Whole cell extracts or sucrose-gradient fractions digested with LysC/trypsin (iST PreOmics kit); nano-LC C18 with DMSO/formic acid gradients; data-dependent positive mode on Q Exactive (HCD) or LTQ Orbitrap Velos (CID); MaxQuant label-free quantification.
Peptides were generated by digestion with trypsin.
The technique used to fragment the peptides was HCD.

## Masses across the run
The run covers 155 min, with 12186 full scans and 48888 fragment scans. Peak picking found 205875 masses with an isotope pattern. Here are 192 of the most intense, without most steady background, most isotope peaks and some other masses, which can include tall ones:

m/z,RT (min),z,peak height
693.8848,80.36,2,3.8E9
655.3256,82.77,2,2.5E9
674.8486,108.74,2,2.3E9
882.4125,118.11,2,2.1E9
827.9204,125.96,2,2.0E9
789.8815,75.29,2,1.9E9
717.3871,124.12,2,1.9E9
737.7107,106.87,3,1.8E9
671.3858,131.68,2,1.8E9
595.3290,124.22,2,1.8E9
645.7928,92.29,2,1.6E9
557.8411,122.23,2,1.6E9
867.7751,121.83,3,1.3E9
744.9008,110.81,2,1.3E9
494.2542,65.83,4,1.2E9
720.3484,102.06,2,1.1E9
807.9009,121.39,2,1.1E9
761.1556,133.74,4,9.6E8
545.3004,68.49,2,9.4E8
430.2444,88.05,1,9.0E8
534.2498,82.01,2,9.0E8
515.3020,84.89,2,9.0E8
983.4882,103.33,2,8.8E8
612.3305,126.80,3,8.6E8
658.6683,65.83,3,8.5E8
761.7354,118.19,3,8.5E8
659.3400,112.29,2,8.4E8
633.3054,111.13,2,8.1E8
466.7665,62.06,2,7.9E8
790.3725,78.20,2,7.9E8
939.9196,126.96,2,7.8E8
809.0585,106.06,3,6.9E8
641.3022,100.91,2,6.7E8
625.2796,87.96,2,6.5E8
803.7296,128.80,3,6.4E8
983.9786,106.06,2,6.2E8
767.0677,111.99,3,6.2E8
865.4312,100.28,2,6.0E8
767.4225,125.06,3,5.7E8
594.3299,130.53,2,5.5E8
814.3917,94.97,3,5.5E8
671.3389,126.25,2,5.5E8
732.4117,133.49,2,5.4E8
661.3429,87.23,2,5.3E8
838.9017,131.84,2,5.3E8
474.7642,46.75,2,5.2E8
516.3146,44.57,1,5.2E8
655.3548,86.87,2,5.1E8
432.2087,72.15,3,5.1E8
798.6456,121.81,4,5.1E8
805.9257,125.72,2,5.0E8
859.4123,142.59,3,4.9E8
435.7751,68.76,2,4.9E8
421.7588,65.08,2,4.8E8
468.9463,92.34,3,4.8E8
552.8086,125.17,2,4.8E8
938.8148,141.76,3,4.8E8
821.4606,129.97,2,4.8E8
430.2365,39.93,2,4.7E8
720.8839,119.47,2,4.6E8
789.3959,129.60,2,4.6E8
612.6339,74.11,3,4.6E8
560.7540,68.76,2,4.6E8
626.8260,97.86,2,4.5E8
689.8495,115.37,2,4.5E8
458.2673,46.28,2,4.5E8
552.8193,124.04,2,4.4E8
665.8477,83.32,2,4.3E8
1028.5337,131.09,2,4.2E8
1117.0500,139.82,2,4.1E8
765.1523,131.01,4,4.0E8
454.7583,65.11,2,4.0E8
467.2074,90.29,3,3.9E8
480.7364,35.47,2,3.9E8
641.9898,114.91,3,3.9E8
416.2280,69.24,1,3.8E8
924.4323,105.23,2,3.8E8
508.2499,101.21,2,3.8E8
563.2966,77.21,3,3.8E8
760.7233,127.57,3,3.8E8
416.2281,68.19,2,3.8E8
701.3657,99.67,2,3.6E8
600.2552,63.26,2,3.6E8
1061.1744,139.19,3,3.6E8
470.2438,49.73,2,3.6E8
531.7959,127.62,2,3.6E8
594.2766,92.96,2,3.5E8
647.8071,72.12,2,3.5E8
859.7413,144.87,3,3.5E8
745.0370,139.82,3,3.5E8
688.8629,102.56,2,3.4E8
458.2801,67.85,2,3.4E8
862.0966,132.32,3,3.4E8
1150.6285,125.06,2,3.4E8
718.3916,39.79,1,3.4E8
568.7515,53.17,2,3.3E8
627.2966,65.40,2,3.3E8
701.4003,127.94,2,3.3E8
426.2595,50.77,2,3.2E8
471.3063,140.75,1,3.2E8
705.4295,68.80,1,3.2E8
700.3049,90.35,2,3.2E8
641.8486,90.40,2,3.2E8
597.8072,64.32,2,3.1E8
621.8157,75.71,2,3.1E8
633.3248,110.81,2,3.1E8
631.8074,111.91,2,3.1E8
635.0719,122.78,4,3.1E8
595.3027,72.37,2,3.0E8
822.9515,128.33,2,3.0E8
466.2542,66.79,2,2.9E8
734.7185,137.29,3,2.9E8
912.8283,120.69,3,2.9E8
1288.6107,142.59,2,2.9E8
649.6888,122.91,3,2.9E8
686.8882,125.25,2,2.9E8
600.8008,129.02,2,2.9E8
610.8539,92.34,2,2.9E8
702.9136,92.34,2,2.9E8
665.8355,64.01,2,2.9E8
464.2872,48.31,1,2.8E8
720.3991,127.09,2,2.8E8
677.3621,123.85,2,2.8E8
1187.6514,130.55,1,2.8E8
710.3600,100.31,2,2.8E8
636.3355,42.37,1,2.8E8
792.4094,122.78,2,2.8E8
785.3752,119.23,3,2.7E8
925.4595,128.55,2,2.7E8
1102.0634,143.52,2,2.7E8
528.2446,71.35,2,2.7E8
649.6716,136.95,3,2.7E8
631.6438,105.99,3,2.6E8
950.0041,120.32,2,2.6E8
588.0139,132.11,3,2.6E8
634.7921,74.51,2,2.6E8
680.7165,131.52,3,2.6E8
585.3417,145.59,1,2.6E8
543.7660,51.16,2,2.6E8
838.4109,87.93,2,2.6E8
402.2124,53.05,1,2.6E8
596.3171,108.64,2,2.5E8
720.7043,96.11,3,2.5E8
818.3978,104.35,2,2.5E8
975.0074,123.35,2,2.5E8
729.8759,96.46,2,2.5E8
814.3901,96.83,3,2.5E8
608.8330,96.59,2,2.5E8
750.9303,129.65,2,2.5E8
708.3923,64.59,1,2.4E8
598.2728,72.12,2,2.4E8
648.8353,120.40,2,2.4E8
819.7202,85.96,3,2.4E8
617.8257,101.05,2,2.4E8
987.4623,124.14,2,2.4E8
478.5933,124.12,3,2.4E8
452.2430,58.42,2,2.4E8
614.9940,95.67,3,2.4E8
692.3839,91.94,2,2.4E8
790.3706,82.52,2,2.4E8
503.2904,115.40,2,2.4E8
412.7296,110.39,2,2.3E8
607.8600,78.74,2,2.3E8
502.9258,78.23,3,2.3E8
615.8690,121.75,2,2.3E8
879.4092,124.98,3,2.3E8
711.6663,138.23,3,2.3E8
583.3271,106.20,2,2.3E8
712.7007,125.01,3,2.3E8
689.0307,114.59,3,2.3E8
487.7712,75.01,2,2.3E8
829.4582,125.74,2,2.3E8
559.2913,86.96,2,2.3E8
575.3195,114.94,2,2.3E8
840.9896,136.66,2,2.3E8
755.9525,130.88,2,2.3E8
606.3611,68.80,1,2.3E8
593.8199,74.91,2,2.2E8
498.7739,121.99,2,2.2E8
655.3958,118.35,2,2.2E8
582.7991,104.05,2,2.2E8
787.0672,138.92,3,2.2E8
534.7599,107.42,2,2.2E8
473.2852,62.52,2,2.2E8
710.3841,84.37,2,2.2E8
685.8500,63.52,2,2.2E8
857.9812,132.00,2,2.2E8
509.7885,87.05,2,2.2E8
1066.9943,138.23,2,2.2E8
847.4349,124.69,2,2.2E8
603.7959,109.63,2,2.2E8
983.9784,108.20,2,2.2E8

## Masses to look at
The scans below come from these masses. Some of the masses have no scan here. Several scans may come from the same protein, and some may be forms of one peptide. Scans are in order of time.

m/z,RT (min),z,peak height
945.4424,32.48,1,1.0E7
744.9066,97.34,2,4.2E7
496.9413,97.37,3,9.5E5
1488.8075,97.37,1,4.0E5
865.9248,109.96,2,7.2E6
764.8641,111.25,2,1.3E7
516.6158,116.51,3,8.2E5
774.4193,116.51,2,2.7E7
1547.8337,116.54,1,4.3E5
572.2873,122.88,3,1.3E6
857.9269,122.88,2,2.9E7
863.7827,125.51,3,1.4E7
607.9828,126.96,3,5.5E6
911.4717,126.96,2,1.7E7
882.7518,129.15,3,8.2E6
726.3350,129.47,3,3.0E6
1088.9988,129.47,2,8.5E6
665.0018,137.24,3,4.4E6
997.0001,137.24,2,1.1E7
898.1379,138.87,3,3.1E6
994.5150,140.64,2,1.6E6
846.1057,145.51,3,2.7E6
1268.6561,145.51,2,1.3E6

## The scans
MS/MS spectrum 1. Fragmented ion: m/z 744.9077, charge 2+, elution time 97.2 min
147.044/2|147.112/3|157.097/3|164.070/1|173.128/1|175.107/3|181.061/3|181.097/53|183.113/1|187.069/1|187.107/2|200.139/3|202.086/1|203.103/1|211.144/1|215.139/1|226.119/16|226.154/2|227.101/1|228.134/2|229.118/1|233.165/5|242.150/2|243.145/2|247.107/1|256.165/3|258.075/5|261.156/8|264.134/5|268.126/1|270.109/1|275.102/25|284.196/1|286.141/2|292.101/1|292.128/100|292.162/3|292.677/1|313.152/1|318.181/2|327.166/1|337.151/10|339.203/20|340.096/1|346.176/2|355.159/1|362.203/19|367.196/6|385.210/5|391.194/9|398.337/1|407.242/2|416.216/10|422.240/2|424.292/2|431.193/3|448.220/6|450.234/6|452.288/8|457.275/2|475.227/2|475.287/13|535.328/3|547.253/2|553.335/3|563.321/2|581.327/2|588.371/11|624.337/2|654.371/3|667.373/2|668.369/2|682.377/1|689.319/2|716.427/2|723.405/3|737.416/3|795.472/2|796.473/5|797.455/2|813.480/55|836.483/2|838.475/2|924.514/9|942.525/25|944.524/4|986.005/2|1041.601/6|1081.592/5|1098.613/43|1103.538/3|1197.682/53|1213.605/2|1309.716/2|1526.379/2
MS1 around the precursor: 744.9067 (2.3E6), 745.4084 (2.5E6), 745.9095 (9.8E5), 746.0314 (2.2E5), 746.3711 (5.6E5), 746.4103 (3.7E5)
Annotation: 147.11 -> y1; 157.10 -> VG internal; 200.14 -> QV-CO internal; 215.14 -> LT internal; 226.12 -> PQ internal; 227.10 -> EP internal; 228.13 -> QV internal; 229.12 -> VE internal; 242.15 -> QL internal; 243.15 -> y2-H2O; 256.17 -> VGV internal; 261.16 -> y2; 264.13 -> a2; 268.13 -> GVE-H2O internal; 275.10 -> b2-NH3; 286.14 -> GVE internal; 292.13 -> b2; 337.15 -> EPQ-H2O internal; 339.20 -> PQL internal; 355.16 -> EPQ internal; 362.20 -> y3; 385.21 -> VGVE internal; 391.19 -> b3; 407.24 -> y7^2; 431.19 -> b4-NH3; 448.22 -> b4; 452.29 -> PQLL internal; 457.28 -> y4-H2O; 475.29 -> y4; 553.34 -> PQLLT internal; 588.37 -> y5; 654.37 -> y12-H2O^2; 667.37 -> PQLLTN internal; 716.43 -> y6; 795.47 -> y7-H2O; 813.48 -> y7; 924.51 -> y8-H2O; 942.53 -> y8; 1041.60 -> y9; 1081.59 -> y10-NH3; 1098.61 -> y10; 1197.68 -> y11
Interpretation: YQVGVEPQLLTNK (0.99)

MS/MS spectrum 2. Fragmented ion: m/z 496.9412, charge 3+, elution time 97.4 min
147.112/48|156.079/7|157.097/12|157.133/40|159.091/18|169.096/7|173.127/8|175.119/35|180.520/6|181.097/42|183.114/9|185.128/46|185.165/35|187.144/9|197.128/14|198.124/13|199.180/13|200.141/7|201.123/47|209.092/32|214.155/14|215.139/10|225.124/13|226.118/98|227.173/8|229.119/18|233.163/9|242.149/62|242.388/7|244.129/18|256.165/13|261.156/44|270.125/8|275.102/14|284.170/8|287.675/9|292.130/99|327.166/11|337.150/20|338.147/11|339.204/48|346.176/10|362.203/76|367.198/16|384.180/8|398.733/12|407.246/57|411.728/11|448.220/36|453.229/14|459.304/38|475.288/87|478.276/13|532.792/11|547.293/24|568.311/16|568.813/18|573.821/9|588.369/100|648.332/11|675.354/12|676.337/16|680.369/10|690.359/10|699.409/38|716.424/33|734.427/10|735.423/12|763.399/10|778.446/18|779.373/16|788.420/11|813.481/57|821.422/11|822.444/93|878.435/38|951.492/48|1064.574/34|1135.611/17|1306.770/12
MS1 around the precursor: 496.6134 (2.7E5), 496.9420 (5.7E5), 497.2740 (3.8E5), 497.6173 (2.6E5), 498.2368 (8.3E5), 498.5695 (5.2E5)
Same neutral mass as scan 1, in a different charge state and at about the same time. The peaks in common include that scan's y1, y2, y3, y4, y5, y6, y7 and y7^2.
Annotation: 147.11 -> y1; 244.13 -> y2-NH3; 256.17 -> VGV internal; 261.16 -> y2; 275.10 -> b2-NH3; 292.13 -> b2; 339.20 -> PQL internal; 362.20 -> y3; 398.73 -> y7-NH3^2; 407.25 -> y7^2; 448.22 -> b4; 475.29 -> y4; 547.29 -> b5; 588.37 -> y5; 648.33 -> a6; 676.34 -> b6; 699.41 -> y6-NH3; 716.42 -> y6; 813.48 -> y7
Interpretation: YQVGVEPQLLTNK (0.99)

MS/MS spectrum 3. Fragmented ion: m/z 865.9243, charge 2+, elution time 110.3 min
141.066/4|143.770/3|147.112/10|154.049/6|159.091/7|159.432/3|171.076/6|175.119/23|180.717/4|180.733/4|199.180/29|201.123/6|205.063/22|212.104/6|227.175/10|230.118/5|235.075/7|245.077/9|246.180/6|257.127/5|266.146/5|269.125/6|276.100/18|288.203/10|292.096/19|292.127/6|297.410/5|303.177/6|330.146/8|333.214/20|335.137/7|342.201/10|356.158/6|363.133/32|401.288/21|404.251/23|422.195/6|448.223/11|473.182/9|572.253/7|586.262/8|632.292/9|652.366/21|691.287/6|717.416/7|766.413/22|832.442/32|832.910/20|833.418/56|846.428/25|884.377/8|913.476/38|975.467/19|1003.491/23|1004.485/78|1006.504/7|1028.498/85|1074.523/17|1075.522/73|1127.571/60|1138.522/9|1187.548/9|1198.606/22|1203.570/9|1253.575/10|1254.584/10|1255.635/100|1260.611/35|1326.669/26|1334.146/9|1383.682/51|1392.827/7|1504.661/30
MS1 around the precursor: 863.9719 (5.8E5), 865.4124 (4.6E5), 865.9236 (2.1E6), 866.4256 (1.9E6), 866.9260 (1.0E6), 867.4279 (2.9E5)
Annotation: 147.11 -> y1; 201.12 -> b2; 246.18 -> y2; 276.10 -> M[Oxidation]GA internal; 292.10 -> SM[Oxidation]G internal; 330.15 -> b3-H2O; 333.21 -> y3; 363.13 -> SM[Oxidation]GA internal; 404.25 -> y4; 586.26 -> b7-H2O; 652.37 -> y6; 766.41 -> y7; 913.48 -> y8; 1028.50 -> y9; 1127.57 -> y10; 1198.61 -> y11; 1255.64 -> y12; 1326.67 -> y13; 1383.68 -> y14
Interpretation: ISM[Oxidation]GAGAVDFNTFASVK (0.99)

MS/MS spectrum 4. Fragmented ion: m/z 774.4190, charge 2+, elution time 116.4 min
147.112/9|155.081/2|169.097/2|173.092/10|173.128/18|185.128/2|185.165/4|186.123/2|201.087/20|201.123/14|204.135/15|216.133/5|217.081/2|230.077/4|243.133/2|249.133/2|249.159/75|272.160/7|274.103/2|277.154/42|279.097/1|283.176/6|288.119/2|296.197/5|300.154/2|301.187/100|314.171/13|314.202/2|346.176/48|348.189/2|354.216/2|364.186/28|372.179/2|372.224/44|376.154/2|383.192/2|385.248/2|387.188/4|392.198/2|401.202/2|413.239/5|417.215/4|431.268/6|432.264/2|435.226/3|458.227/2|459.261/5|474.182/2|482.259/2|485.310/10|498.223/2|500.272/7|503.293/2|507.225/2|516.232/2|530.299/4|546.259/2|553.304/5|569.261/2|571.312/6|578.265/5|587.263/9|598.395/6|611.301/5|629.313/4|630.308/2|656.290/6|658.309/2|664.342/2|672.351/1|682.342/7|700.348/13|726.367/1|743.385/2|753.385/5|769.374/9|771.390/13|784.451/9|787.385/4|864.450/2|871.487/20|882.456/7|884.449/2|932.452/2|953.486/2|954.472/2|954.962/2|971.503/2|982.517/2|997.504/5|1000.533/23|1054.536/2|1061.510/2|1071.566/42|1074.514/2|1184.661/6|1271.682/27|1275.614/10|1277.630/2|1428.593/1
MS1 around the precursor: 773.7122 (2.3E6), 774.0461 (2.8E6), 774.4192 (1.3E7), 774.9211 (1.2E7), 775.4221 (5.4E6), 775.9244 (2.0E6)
Annotation: 147.11 -> y1; 155.08 -> PG internal; 169.10 -> AP internal; 173.09 -> AE-CO internal; 173.13 -> LS-CO internal; 185.13 -> IA internal; 186.12 -> y2-H2O; 201.09 -> AE internal; 201.12 -> LS internal; 204.14 -> y2; 217.08 -> ES internal; 243.13 -> EL internal; 249.16 -> a2; 272.16 -> SIA internal; 274.10 -> ESG internal; 277.15 -> b2; 283.18 -> y3-H2O; 288.12 -> AES internal; 300.15 -> GEL internal; 301.19 -> y3; 314.17 -> IAE internal; 346.18 -> b3-H2O; 354.22 -> y4-H2O; 364.19 -> b3; 372.22 -> y4; 387.19 -> SGEL internal; 401.20 -> SIAE internal; 413.24 -> GELL internal; 459.26 -> b4-H2O; 485.31 -> y5; 530.30 -> b5-H2O; 598.40 -> y6; 784.45 -> y8; 871.49 -> y9; 982.52 -> y10-H2O; 1000.53 -> y10; 1054.54 -> y11-NH3; 1071.57 -> y11; 1184.66 -> y12; 1271.68 -> y13
Interpretation: YLSIAESGELLAPGK (0.99)

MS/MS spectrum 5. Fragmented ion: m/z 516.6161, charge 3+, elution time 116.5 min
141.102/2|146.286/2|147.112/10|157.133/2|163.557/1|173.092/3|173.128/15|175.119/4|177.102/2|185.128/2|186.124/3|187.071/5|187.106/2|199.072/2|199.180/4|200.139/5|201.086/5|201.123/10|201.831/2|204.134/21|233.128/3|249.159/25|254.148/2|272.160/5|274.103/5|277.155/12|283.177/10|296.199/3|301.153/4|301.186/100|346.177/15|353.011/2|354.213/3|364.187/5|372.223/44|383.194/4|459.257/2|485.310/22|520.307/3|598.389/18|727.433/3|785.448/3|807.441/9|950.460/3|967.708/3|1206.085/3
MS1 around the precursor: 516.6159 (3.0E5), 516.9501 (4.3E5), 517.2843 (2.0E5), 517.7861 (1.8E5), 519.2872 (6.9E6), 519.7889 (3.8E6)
Same neutral mass as scan 4, in a different charge state and at about the same time. Recurring here: that scan's b2, b3, y1, y2, y3, y4, y5 and y6.
Annotation: 147.11 -> y1; 157.13 -> IA-CO internal; 173.09 -> AE-CO internal; 173.13 -> LS-CO internal; 185.13 -> IA internal; 186.12 -> y2-H2O; 187.07 -> GE internal; 187.11 -> y2-NH3; 201.09 -> AE internal; 201.12 -> LS internal; 204.13 -> y2; 249.16 -> a2; 254.15 -> SIA-H2O internal; 272.16 -> SIA internal; 274.10 -> ESG internal; 277.16 -> b2; 283.18 -> y3-H2O; 301.19 -> y3; 346.18 -> b3-H2O; 354.21 -> y4-H2O; 364.19 -> b3; 372.22 -> y4; 459.26 -> b4-H2O; 485.31 -> y5; 598.39 -> y6; 727.43 -> y7
Interpretation: YLSIAESGELLAPGK (0.99)

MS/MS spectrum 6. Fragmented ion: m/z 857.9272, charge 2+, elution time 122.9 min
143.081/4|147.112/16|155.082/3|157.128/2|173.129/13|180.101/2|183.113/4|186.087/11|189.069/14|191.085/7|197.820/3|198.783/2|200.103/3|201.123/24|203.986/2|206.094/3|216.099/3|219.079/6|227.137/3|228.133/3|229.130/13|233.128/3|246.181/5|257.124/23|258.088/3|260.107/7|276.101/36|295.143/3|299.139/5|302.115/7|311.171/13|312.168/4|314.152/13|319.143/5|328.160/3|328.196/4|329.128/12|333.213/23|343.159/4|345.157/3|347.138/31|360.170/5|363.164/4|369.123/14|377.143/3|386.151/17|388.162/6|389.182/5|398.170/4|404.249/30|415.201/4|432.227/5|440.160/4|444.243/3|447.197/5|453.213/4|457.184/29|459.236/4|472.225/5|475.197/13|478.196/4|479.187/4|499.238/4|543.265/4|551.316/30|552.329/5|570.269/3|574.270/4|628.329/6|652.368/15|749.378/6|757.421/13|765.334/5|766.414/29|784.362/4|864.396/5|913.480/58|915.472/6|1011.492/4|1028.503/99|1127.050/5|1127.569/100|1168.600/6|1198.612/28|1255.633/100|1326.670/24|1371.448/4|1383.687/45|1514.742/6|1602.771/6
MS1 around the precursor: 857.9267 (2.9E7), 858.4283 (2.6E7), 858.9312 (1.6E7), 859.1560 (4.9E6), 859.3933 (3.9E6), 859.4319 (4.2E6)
Compared with scan 3, the neutral mass is about 15.99 Da lighter. Recurring here: scan 3's y7, y8, y9, y10, y11, y12, y13 and y14.
Annotation: 147.11 -> y1; 173.13 -> a2; 183.11 -> b2-H2O; 186.09 -> GAG internal; 189.07 -> MG internal; 191.09 -> SM-CO internal; 200.10 -> AGA internal; 201.12 -> b2; 216.10 -> NT internal; 219.08 -> SM internal; 228.13 -> GAV internal; 246.18 -> y2; 257.12 -> GAGA internal; 258.09 -> SMG-H2O internal; 260.11 -> MGA internal; 276.10 -> SMG internal; 314.15 -> b3-H2O; 333.21 -> y3; 343.16 -> GAVD internal; 345.16 -> FNT-H2O internal; 347.14 -> SMGA internal; 363.16 -> FNT internal; 377.14 -> DFN internal; 389.18 -> b4; 404.25 -> y4; 478.20 -> DFNT internal; 499.24 -> b6-H2O; 551.32 -> y5; 570.27 -> b7-H2O; 628.33 -> y12^2; 652.37 -> y6; 749.38 -> y7-NH3; 766.41 -> y7; 784.36 -> b9-H2O; 913.48 -> y8; 1011.49 -> y9-NH3; 1028.50 -> y9; 1127.57 -> y10; 1198.61 -> y11; 1255.63 -> y12; 1326.67 -> y13; 1383.69 -> y14; 1514.74 -> y15
Interpretation: ISMGAGAVDFNTFASVK (0.99)

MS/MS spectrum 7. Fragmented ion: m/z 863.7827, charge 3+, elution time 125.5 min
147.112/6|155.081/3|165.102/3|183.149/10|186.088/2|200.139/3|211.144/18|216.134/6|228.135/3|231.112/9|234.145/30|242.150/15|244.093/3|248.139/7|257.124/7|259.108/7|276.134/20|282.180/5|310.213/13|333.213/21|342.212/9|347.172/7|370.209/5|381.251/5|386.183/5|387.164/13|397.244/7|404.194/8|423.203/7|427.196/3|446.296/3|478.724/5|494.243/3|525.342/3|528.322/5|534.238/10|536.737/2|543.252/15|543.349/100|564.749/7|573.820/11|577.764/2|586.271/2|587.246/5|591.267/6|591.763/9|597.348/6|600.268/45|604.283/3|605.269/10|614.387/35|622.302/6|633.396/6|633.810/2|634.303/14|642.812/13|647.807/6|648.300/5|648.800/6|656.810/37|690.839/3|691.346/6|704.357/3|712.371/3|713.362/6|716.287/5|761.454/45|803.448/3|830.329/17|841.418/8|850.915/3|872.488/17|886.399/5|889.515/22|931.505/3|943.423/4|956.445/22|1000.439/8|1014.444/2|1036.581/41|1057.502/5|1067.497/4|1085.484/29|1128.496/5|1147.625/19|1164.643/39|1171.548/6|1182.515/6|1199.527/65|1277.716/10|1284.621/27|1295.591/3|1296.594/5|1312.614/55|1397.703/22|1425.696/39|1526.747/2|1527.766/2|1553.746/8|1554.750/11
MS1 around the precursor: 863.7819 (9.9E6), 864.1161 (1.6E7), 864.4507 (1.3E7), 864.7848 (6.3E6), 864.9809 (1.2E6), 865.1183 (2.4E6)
Annotation: 147.11 -> y1; 183.15 -> PL-CO internal; 186.09 -> GAG internal; 200.14 -> NL-CO internal; 211.14 -> PL internal; 216.13 -> y2-H2O; 228.14 -> NL internal; 234.15 -> y2; 242.15 -> IQ internal; 244.09 -> EN internal; 248.14 -> QF-CO internal; 257.12 -> b4; 276.13 -> QF internal; 282.18 -> APL internal; 310.21 -> PLV internal; 333.21 -> y3; 342.21 -> a5; 347.17 -> QFA internal; 370.21 -> b5; 381.25 -> APLV internal; 397.24 -> PLVS internal; 404.19 -> QFQ internal; 423.20 -> FQF internal; 446.30 -> y4; 478.72 -> b10^2; 494.24 -> FQFA internal; 525.34 -> y5-H2O; 534.24 -> b11-H2O^2; 543.25 -> b11^2; 543.35 -> y5; 573.82 -> y10-H2O^2; 591.27 -> b12-H2O^2; 591.76 -> b12-H2O^2+i; 597.35 -> b7; 600.27 -> b12^2; 614.39 -> y6; 647.81 -> b13-H2O^2; 648.30 -> b13-NH3^2; 648.80 -> b13-NH3^2+i; 656.81 -> b13^2; 712.37 -> b8; 761.45 -> y7; 841.42 -> b9; 850.92 -> b16^2; 872.49 -> y8-NH3; 889.52 -> y8; 956.45 -> b10; 1036.58 -> y9; 1085.48 -> b11; 1164.64 -> y10; 1199.53 -> b12; 1277.72 -> y11; 1284.62 -> a13; 1295.59 -> b13-NH3; 1312.61 -> b13; 1397.70 -> a14; 1425.70 -> b14; 1553.75 -> b15; 1554.75 -> b15+i
Interpretation: AGAGIARDEDENLIQFQFAPLVSK (0.99)

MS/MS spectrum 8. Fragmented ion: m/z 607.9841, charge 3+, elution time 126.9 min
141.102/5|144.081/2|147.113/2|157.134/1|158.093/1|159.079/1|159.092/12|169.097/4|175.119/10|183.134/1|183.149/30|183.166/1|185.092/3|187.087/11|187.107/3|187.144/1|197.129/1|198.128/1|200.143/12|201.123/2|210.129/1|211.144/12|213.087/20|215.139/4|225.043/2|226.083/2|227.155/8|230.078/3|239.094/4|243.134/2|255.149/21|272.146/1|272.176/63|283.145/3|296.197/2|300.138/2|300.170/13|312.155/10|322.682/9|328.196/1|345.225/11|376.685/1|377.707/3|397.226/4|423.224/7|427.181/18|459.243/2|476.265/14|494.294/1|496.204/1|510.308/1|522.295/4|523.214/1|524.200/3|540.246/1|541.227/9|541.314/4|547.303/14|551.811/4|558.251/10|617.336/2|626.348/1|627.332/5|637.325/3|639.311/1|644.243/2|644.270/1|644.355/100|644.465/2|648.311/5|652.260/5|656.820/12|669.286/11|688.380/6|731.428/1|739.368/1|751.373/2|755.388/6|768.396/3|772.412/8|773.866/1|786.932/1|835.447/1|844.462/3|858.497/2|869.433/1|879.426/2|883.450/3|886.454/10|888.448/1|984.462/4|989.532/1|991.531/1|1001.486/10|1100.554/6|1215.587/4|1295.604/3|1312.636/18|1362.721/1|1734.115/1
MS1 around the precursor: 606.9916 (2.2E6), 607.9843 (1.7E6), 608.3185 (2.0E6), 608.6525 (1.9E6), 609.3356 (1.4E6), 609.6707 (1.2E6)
Annotation: 141.10 -> PA-CO internal; 158.09 -> y1-NH3; 159.09 -> imm. W; 169.10 -> PA internal; 175.12 -> y1; 183.15 -> IP-CO internal; 185.09 -> PD-CO internal; 211.14 -> IP internal; 213.09 -> PD internal; 230.08 -> DN internal; 272.18 -> a2; 300.14 -> PAM internal; 300.17 -> b2; 312.16 -> PDV internal; 322.68 -> y6^2; 328.20 -> y3-NH3; 345.23 -> y3; 397.23 -> b3; 423.22 -> PIPD internal; 427.18 -> PDVD internal; 459.24 -> y4-NH3; 476.27 -> y4; 510.31 -> b4; 522.30 -> PIPDV internal; 541.23 -> PDVDN internal; 547.30 -> y5; 627.33 -> y6-NH3; 644.36 -> y6; 648.31 -> y12-NH3^2; 656.82 -> y12^2; 669.29 -> PDVDNQ internal; 755.39 -> y7-NH3; 772.41 -> y7; 869.43 -> y8-NH3; 886.45 -> y8; 984.46 -> y9-NH3; 1001.49 -> y9; 1100.55 -> y10; 1215.59 -> y11; 1295.60 -> y12-NH3; 1312.64 -> y12
Interpretation: WIPIPDVDNQPAMGLR (0.99)

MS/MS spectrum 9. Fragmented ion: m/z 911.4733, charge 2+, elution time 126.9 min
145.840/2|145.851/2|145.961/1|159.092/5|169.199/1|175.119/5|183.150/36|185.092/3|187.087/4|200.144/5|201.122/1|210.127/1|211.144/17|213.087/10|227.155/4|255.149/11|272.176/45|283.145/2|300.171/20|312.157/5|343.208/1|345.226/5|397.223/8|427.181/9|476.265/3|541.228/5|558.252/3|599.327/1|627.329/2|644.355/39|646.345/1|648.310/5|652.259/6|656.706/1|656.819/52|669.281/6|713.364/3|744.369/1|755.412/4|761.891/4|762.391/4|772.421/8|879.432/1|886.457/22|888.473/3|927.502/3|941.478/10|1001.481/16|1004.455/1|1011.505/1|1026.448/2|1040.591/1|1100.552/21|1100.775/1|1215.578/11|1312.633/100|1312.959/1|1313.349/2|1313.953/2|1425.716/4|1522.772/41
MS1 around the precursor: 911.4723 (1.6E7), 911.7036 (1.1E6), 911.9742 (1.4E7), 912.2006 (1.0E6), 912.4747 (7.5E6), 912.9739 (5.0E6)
The same neutral mass as scan 8, at another charge and at about the same time. Recurring here: scan 8's y6, y7, y8, y9, y10, y11, y12 and y12^2.
Annotation: 159.09 -> imm. W; 175.12 -> y1; 183.15 -> IP-CO internal; 185.09 -> PD-CO internal; 211.14 -> IP internal; 213.09 -> PD internal; 272.18 -> a2; 300.17 -> b2; 312.16 -> PDV internal; 345.23 -> y3; 397.22 -> b3; 427.18 -> PDVD internal; 476.27 -> y4; 541.23 -> PDVDN internal; 627.33 -> y6-NH3; 644.36 -> y6; 648.31 -> y12-NH3^2; 656.82 -> y12^2; 669.28 -> PDVDNQ internal; 713.36 -> y13^2; 761.89 -> y14^2; 762.39 -> y14^2+i; 772.42 -> y7; 886.46 -> y8; 1001.48 -> y9; 1100.55 -> y10; 1215.58 -> y11; 1312.63 -> y12; 1425.72 -> y13; 1522.77 -> y14
Interpretation: WIPIPDVDNQPAMGLR (0.99)
Looks chimeric with: AGVSADEIDEC[Carbamidomethyl]IM[Oxidation]GEVLTAGVGQAPAR, 3+, precursor 911.43. Ions: 343.21 -> y3; 599.33 -> y6; 755.41 -> y8; 927.50 -> y10; 1040.59 -> y11

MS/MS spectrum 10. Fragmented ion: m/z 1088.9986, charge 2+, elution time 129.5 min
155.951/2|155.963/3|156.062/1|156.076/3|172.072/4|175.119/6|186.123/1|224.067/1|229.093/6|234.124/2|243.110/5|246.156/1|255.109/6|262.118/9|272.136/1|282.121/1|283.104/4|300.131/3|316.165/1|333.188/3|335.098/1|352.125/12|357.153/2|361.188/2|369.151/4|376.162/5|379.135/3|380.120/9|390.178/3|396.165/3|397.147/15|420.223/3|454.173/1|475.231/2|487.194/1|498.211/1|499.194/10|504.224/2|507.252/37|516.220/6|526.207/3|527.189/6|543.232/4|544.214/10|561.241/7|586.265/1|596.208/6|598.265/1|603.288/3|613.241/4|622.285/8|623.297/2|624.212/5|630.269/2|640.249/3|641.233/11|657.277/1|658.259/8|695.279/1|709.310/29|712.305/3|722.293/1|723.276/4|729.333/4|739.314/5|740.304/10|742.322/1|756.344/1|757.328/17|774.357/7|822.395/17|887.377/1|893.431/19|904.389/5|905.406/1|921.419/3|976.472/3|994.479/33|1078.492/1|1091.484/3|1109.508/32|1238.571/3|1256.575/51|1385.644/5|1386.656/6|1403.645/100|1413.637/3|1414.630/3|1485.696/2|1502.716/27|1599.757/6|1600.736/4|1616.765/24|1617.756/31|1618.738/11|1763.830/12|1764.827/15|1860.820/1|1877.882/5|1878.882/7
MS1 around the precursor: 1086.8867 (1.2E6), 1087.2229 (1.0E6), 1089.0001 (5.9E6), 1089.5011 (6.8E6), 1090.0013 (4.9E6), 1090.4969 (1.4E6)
Annotation: 172.07 -> b2; 175.12 -> y1; 229.09 -> b3; 234.12 -> NF-CO internal; 243.11 -> NGA internal; 246.16 -> y2; 262.12 -> NF internal; 272.14 -> a4; 282.12 -> b4-H2O; 283.10 -> b4-NH3; 300.13 -> b4; 316.17 -> y3-NH3; 333.19 -> y3; 357.15 -> NGAN internal; 361.19 -> FNV internal; 376.16 -> NFN internal; 390.18 -> GANF internal; 396.17 -> b5-H2O; 397.15 -> b5-NH3; 420.22 -> y4; 475.23 -> NFNV internal; 507.25 -> y5; 543.23 -> b6-H2O; 544.21 -> b6-NH3; 561.24 -> b6; 622.29 -> y6; 657.28 -> b7-H2O; 658.26 -> b7-NH3; 709.31 -> y7; 756.34 -> b8-H2O; 757.33 -> b8-NH3; 774.36 -> b8; 822.40 -> y8; 893.43 -> y9; 904.39 -> b9-NH3; 921.42 -> b9; 976.47 -> y10-H2O; 994.48 -> y10; 1109.51 -> y11; 1238.57 -> y12-H2O; 1256.58 -> y12; 1385.64 -> y13-H2O; 1386.66 -> y13-H2O+i; 1403.65 -> y13; 1485.70 -> y14-NH3; 1502.72 -> y14; 1616.77 -> y15; 1617.76 -> y15+i; 1763.83 -> y16; 1764.83 -> y16+i; 1877.88 -> y17; 1878.88 -> y17+i
Interpretation: GNGANFNVFFDTALSDSSSAR (0.99)

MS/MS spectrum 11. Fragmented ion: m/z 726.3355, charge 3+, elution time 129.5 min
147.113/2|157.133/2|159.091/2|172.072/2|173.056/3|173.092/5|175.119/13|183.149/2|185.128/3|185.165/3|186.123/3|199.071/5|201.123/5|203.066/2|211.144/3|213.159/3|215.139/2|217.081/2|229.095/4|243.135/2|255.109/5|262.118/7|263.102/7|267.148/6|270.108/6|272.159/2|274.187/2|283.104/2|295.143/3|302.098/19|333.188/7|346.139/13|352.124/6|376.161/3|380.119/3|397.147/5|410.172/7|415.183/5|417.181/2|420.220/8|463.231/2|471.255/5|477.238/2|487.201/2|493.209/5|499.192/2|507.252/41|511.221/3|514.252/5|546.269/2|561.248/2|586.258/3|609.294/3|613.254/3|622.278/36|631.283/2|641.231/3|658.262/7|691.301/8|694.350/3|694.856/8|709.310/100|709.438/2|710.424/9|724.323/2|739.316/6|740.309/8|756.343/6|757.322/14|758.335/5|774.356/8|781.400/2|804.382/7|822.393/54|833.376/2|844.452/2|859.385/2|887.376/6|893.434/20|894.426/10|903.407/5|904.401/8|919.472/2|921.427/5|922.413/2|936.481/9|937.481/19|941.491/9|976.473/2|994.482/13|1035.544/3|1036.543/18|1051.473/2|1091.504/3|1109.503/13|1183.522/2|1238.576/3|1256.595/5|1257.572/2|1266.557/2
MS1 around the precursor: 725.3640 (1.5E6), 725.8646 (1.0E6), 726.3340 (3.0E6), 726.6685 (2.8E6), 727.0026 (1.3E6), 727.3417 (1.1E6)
Same neutral mass as scan 10, in a different charge state and at about the same time. The peaks in common include that scan's y5, y6, y7, y8, y9, y10, y11 and y12.
Annotation: 157.13 -> AL-CO internal; 172.07 -> b2; 173.09 -> TA internal; 175.12 -> y1; 185.13 -> AL internal; 199.07 -> DT-H2O internal; 201.12 -> LS internal; 203.07 -> SD internal; 217.08 -> DT internal; 229.10 -> b3; 262.12 -> NF internal; 263.10 -> FD internal; 267.15 -> FF-CO internal; 272.16 -> ALS internal; 283.10 -> b4-NH3; 295.14 -> FF internal; 333.19 -> y3; 376.16 -> NFN internal; 397.15 -> b5-NH3; 410.17 -> FFD internal; 420.22 -> y4; 507.25 -> y5; 511.22 -> FFDT internal; 561.25 -> b6; 622.28 -> y6; 658.26 -> b7-NH3; 691.30 -> y7-H2O; 709.31 -> y7; 756.34 -> b8-H2O; 757.32 -> b8-NH3; 774.36 -> b8; 804.38 -> y8-H2O; 822.39 -> y8; 893.43 -> y9; 903.41 -> b9-H2O; 904.40 -> b9-NH3; 921.43 -> b9; 976.47 -> y10-H2O; 994.48 -> y10; 1051.47 -> b10-NH3; 1091.50 -> y11-H2O; 1109.50 -> y11; 1183.52 -> b11; 1238.58 -> y12-H2O; 1256.60 -> y12; 1266.56 -> b12-H2O
Interpretation: GNGANFNVFFDTALSDSSSAR (0.99)
Looks chimeric with: DGEIVIVDEFTGR, 2+, precursor 725.36. Ions: 173.06 -> b2; 302.10 -> b3; 415.18 -> b4; 514.25 -> b5; 724.32 -> y6; 936.48 -> y8; 1035.54 -> y9

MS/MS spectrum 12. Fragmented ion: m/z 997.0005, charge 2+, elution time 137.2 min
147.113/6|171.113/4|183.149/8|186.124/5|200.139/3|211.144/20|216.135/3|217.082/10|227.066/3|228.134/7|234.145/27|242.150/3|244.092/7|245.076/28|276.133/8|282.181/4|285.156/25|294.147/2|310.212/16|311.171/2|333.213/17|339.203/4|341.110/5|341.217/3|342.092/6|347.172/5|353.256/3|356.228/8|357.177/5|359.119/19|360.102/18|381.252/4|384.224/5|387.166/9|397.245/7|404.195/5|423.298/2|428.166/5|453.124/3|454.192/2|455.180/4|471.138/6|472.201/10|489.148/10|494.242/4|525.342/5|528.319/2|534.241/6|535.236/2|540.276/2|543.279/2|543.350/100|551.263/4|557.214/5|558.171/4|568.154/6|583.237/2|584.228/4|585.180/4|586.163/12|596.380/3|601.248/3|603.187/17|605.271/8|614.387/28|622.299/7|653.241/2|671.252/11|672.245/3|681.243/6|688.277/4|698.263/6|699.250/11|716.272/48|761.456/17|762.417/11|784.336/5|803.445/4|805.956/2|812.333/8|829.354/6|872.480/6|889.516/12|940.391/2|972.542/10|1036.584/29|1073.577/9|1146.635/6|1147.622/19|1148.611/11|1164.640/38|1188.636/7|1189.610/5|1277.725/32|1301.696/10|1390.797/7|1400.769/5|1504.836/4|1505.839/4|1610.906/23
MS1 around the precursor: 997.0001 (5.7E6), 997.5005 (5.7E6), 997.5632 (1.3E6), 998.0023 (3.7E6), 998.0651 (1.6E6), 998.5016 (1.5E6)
Against scan 7, the neutral mass is about 596.34 Da lighter. The peaks in common include that scan's y3, y5, y6, y7, y8, y9, y10 and y11. Shifted by that mass: scan 7's b9 to 245.08 (b2 here), b10 to 360.10 (b3 here), b11 to 489.15 (b4 here), b12 to 603.19 (b5 here), b13 to 716.27 (b6 here).
Annotation: 147.11 -> y1; 183.15 -> PL-CO internal; 200.14 -> NL-CO internal; 211.14 -> PL internal; 216.14 -> y2-H2O; 217.08 -> a2; 227.07 -> b2-H2O; 228.13 -> NL internal; 234.15 -> y2; 242.15 -> IQ internal; 244.09 -> EN internal; 245.08 -> b2; 276.13 -> QF internal; 282.18 -> APL internal; 310.21 -> PLV internal; 333.21 -> y3; 341.11 -> DEN-H2O internal; 341.22 -> NLI internal; 342.09 -> b3-H2O; 347.17 -> QFA internal; 357.18 -> ENL internal; 359.12 -> DEN internal; 360.10 -> b3; 381.25 -> APLV internal; 397.25 -> PLVS internal; 404.20 -> QFQ internal; 471.14 -> b4-H2O; 472.20 -> DENL internal; 489.15 -> b4; 494.24 -> FQFA internal; 525.34 -> y5-H2O; 543.35 -> y5; 551.26 -> QFQF internal; 585.18 -> b5-H2O; 586.16 -> b5-NH3; 596.38 -> y6-H2O; 603.19 -> b5; 614.39 -> y6; 688.28 -> a6; 698.26 -> b6-H2O; 699.25 -> b6-NH3; 716.27 -> b6; 761.46 -> y7; 812.33 -> b7-NH3; 829.35 -> b7; 872.48 -> y8-NH3; 889.52 -> y8; 940.39 -> b8-NH3; 1036.58 -> y9; 1146.64 -> y10-H2O; 1147.62 -> y10-NH3; 1164.64 -> y10; 1277.73 -> y11; 1390.80 -> y12
Interpretation: DEDENLIQFQFAPLVSK (0.99)
Looks chimeric with: VANVPLVLDTPLPEELFK, 2+, precursor 997.56. Ions: 171.11 -> b2; 285.16 -> b3; 384.22 -> b4; 972.54 -> y8; 1301.70 -> y11; 1400.77 -> y12; 1610.91 -> y14

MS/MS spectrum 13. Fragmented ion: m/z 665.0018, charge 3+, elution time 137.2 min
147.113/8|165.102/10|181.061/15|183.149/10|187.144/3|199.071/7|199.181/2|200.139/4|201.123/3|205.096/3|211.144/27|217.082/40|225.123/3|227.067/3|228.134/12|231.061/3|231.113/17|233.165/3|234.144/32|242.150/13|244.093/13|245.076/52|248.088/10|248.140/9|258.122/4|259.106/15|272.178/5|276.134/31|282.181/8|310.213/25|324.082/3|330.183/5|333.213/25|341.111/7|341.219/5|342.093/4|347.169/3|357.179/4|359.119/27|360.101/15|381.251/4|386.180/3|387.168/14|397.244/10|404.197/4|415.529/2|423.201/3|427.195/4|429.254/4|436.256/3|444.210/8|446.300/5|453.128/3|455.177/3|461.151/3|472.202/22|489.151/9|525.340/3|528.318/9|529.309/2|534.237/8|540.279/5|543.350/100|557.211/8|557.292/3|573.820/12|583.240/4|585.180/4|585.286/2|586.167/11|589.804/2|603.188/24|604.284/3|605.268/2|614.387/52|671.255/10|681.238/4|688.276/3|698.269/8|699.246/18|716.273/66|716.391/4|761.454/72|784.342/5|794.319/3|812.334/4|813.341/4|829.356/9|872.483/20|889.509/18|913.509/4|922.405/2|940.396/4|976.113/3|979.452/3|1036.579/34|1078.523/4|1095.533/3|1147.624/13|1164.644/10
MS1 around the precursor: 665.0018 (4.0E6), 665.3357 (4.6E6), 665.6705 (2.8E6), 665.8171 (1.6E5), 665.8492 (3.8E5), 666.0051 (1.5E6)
The same neutral mass as scan 12, in a different charge state and at about the same time. Recurring here: scan 12's y2, y3, y5, y6, y7, y8, y9 and y10.
Annotation: 147.11 -> y1; 183.15 -> PL-CO internal; 200.14 -> NL-CO internal; 211.14 -> PL internal; 217.08 -> a2; 227.07 -> b2-H2O; 228.13 -> NL internal; 234.14 -> y2; 242.15 -> IQ internal; 244.09 -> EN internal; 245.08 -> b2; 248.14 -> QF-CO internal; 272.18 -> y5^2; 276.13 -> QF internal; 282.18 -> APL internal; 310.21 -> PLV internal; 333.21 -> y3; 341.11 -> DEN-H2O internal; 341.22 -> NLI internal; 342.09 -> b3-H2O; 347.17 -> QFA internal; 357.18 -> ENL internal; 359.12 -> DEN internal; 360.10 -> b3; 381.25 -> APLV internal; 397.24 -> PLVS internal; 423.20 -> FQF internal; 436.26 -> y8-H2O^2; 446.30 -> y4; 472.20 -> DENL internal; 525.34 -> y5-H2O; 543.35 -> y5; 573.82 -> y10-H2O^2; 585.18 -> b5-H2O; 586.17 -> b5-NH3; 603.19 -> b5; 614.39 -> y6; 688.28 -> a6; 698.27 -> b6-H2O; 699.25 -> b6-NH3; 716.27 -> b6; 761.45 -> y7; 812.33 -> b7-NH3; 813.34 -> b7-NH3+i; 829.36 -> b7; 872.48 -> y8-NH3; 889.51 -> y8; 940.40 -> b8-NH3; 1036.58 -> y9; 1147.62 -> y10-NH3; 1164.64 -> y10
Interpretation: DEDENLIQFQFAPLVSK (0.99)

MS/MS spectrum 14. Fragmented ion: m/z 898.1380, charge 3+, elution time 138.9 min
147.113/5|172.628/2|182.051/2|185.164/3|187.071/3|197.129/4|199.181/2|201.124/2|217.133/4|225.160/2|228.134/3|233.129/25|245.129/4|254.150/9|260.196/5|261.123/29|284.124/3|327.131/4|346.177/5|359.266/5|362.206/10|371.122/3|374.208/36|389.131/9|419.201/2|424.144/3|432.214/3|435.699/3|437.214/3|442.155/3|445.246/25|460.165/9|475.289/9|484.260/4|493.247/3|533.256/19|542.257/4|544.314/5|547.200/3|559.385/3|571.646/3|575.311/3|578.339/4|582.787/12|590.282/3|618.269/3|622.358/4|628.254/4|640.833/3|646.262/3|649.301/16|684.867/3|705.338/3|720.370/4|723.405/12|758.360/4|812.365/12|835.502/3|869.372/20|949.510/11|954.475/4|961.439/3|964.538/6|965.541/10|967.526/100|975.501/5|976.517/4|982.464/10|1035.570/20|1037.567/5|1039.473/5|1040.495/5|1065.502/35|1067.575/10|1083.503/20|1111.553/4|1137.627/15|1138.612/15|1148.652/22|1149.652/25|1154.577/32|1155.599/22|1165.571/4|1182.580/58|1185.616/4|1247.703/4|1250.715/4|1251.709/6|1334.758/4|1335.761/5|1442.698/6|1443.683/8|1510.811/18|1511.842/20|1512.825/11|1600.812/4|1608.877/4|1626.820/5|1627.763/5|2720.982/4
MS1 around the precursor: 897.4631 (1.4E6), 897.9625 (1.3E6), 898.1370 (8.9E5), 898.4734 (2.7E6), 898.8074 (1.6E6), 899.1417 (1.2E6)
Annotation: 147.11 -> y1; 197.13 -> VP internal; 201.12 -> TV internal; 217.13 -> PF-CO internal; 228.13 -> LN internal; 233.13 -> PY-CO internal; 245.13 -> PF internal; 261.12 -> PY internal; 346.18 -> PFT internal; 362.21 -> y3; 374.21 -> PYL internal; 419.20 -> b3; 445.25 -> PYLA internal; 475.29 -> y4; 484.26 -> y8^2; 493.25 -> PFTF internal; 533.26 -> b9-H2O^2; 542.26 -> b9^2; 544.31 -> PYLAV internal; 582.79 -> b10-H2O^2; 622.36 -> y5; 649.30 -> b5; 720.37 -> PFTFLN internal; 723.41 -> y6; 812.37 -> b6; 869.37 -> b7; 949.51 -> y8-H2O; 954.48 -> a8; 967.53 -> y8; 976.52 -> b17-H2O^2; 982.46 -> b8; 1065.50 -> b9-H2O; 1083.50 -> b9; 1137.63 -> y10; 1165.57 -> b10-NH3; 1182.58 -> b10; 1250.72 -> y11; 1251.71 -> y11+i; 1442.70 -> b12; 1510.81 -> y13; 1626.82 -> b14
Interpretation: RFDTEYGLTVPYLAVPFTFLNTK (0.99)

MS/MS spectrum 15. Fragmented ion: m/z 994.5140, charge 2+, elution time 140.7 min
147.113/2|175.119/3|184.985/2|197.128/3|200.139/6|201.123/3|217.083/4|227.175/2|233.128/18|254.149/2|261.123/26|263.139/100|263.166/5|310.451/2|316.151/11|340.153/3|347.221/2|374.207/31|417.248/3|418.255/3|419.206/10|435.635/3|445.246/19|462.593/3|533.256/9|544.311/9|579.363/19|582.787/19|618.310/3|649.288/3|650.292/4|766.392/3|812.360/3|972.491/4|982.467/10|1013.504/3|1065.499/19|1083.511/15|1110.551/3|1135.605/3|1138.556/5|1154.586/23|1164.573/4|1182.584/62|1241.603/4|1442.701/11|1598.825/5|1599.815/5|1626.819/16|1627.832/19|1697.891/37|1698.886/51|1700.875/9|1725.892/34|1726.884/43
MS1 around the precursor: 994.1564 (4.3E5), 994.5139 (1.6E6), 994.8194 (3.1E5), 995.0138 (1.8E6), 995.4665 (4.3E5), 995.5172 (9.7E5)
Compared with scan 14, this peptide measures about 704.38 Da lighter. Shared peaks include scan 14's b3, b6, b8, b9, b10, b12 and b14.
Annotation: 197.13 -> VP internal; 201.12 -> TV internal; 217.08 -> DT internal; 233.13 -> PY-CO internal; 261.12 -> PY internal; 263.14 -> y2; 374.21 -> PYL internal; 419.21 -> b3; 445.25 -> PYLA internal; 533.26 -> b9-H2O^2; 544.31 -> PYLAV internal; 582.79 -> b10-H2O^2; 812.36 -> b6; 982.47 -> b8; 1065.50 -> b9-H2O; 1083.51 -> b9; 1154.59 -> a10; 1164.57 -> b10-H2O; 1182.58 -> b10; 1442.70 -> b12; 1598.83 -> a14; 1599.82 -> a14+i; 1626.82 -> b14; 1627.83 -> b14+i; 1697.89 -> a15; 1698.89 -> a15+i; 1725.89 -> b15; 1726.88 -> b15+i
Interpretation: RFDTEYGLTVPYLAVPF (0.99)

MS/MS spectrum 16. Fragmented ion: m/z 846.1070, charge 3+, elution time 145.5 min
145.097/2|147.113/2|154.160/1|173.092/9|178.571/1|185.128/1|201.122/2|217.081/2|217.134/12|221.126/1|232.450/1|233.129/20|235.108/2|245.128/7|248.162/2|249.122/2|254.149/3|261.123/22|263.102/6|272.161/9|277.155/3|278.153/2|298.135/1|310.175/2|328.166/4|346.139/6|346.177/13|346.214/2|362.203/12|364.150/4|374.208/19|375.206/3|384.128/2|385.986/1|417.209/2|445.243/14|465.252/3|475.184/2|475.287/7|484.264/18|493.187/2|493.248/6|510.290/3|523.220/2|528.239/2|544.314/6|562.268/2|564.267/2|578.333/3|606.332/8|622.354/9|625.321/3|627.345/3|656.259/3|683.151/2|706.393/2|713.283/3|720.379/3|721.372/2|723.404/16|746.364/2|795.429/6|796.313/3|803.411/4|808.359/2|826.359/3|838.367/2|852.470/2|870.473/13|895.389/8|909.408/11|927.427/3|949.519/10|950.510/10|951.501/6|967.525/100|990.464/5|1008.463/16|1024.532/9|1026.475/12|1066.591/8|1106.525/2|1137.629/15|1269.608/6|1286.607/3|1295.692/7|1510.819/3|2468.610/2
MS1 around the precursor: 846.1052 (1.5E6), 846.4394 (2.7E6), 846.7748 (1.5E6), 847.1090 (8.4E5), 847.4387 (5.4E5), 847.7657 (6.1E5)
Against scan 14, this peptide measures about 156.09 Da lighter. Shared peaks include that scan's y3, y4, y5, y6, y8, y8^2, y10 and y13. Shifted by that mass: scan 14's b3 to 263.10 (b2 here), b6 to 656.26 (b5 here), b7 to 713.28 (b6 here), b8 to 826.36 (b7 here), b10 to 1026.48 (b9 here).
Annotation: 147.11 -> y1; 173.09 -> y3-NH3^2; 185.13 -> LA internal; 201.12 -> TV internal; 217.08 -> DT internal; 217.13 -> PF-CO internal; 221.13 -> FT-CO internal; 233.13 -> PY-CO internal; 235.11 -> a2; 245.13 -> PF internal; 248.16 -> y2; 249.12 -> FT internal; 254.15 -> GLT-H2O internal; 261.12 -> PY internal; 263.10 -> b2; 272.16 -> GLT internal; 277.16 -> YL internal; 328.17 -> PFT-H2O internal; 346.14 -> b3-H2O; 346.18 -> PFT internal; 362.20 -> y3; 364.15 -> b3; 374.21 -> PYL internal; 445.24 -> PYLA internal; 475.18 -> b4-H2O; 475.29 -> y4; 484.26 -> y8^2; 493.19 -> b4; 493.25 -> PFTF internal; 544.31 -> PYLAV internal; 606.33 -> PFTFL internal; 622.35 -> y5; 656.26 -> b5; 713.28 -> b6; 723.40 -> y6; 808.36 -> b7-H2O; 826.36 -> b7; 852.47 -> y7-H2O; 870.47 -> y7; 909.41 -> b8-H2O; 949.52 -> y8-H2O; 950.51 -> y8-NH3; 967.53 -> y8; 1008.46 -> b9-H2O; 1026.48 -> b9; 1066.59 -> y9; 1137.63 -> y10; 1286.61 -> b11; 1510.82 -> y13
Interpretation: FDTEYGLTVPYLAVPFTFLNTK (0.99)

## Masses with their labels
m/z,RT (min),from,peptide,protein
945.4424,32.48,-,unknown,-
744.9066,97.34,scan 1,YQVGVEPQLLTNK,Transporter (Q6MM98)
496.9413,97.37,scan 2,YQVGVEPQLLTNK,Transporter (Q6MM98)
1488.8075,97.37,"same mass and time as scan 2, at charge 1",YQVGVEPQLLTNK,Transporter (Q6MM98)
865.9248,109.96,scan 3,ISM[Oxidation]GAGAVDFNTFASVK,Transporter (Q6MM98)
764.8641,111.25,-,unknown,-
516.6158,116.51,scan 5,YLSIAESGELLAPGK,Transporter (Q6MM98)
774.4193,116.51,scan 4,YLSIAESGELLAPGK,Transporter (Q6MM98)
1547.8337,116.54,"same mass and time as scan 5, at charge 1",YLSIAESGELLAPGK,Transporter (Q6MM98)
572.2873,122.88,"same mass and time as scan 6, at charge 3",ISMGAGAVDFNTFASVK,Transporter (Q6MM98)
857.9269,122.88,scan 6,ISMGAGAVDFNTFASVK,Transporter (Q6MM98)
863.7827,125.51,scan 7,AGAGIARDEDENLIQFQFAPLVSK,Transporter (Q6MM98)
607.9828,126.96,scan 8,WIPIPDVDNQPAMGLR,Transporter (Q6MM98)
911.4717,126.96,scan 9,WIPIPDVDNQPAMGLR,Transporter (Q6MM98)
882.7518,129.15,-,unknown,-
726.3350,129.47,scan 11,GNGANFNVFFDTALSDSSSAR,Transporter (Q6MM98)
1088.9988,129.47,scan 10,GNGANFNVFFDTALSDSSSAR,Transporter (Q6MM98)
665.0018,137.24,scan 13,DEDENLIQFQFAPLVSK,Transporter (Q6MM98)
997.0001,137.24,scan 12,DEDENLIQFQFAPLVSK,Transporter (Q6MM98)
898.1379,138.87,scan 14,RFDTEYGLTVPYLAVPFTFLNTK,Transporter (Q6MM98)
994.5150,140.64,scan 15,RFDTEYGLTVPYLAVPF,Transporter (Q6MM98)
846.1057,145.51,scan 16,FDTEYGLTVPYLAVPFTFLNTK,Transporter (Q6MM98)
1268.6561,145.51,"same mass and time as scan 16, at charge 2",FDTEYGLTVPYLAVPFTFLNTK,Transporter (Q6MM98)

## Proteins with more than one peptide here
- Scans 1, 2, 3, 4, 5, 6, 7, 8, 9, 10, 11, 12, 13, 14, 15 and 16: 10 peptides of Transporter (Bd1738, Q6MM98). These scans cover residues 20-148 of its 204 residues.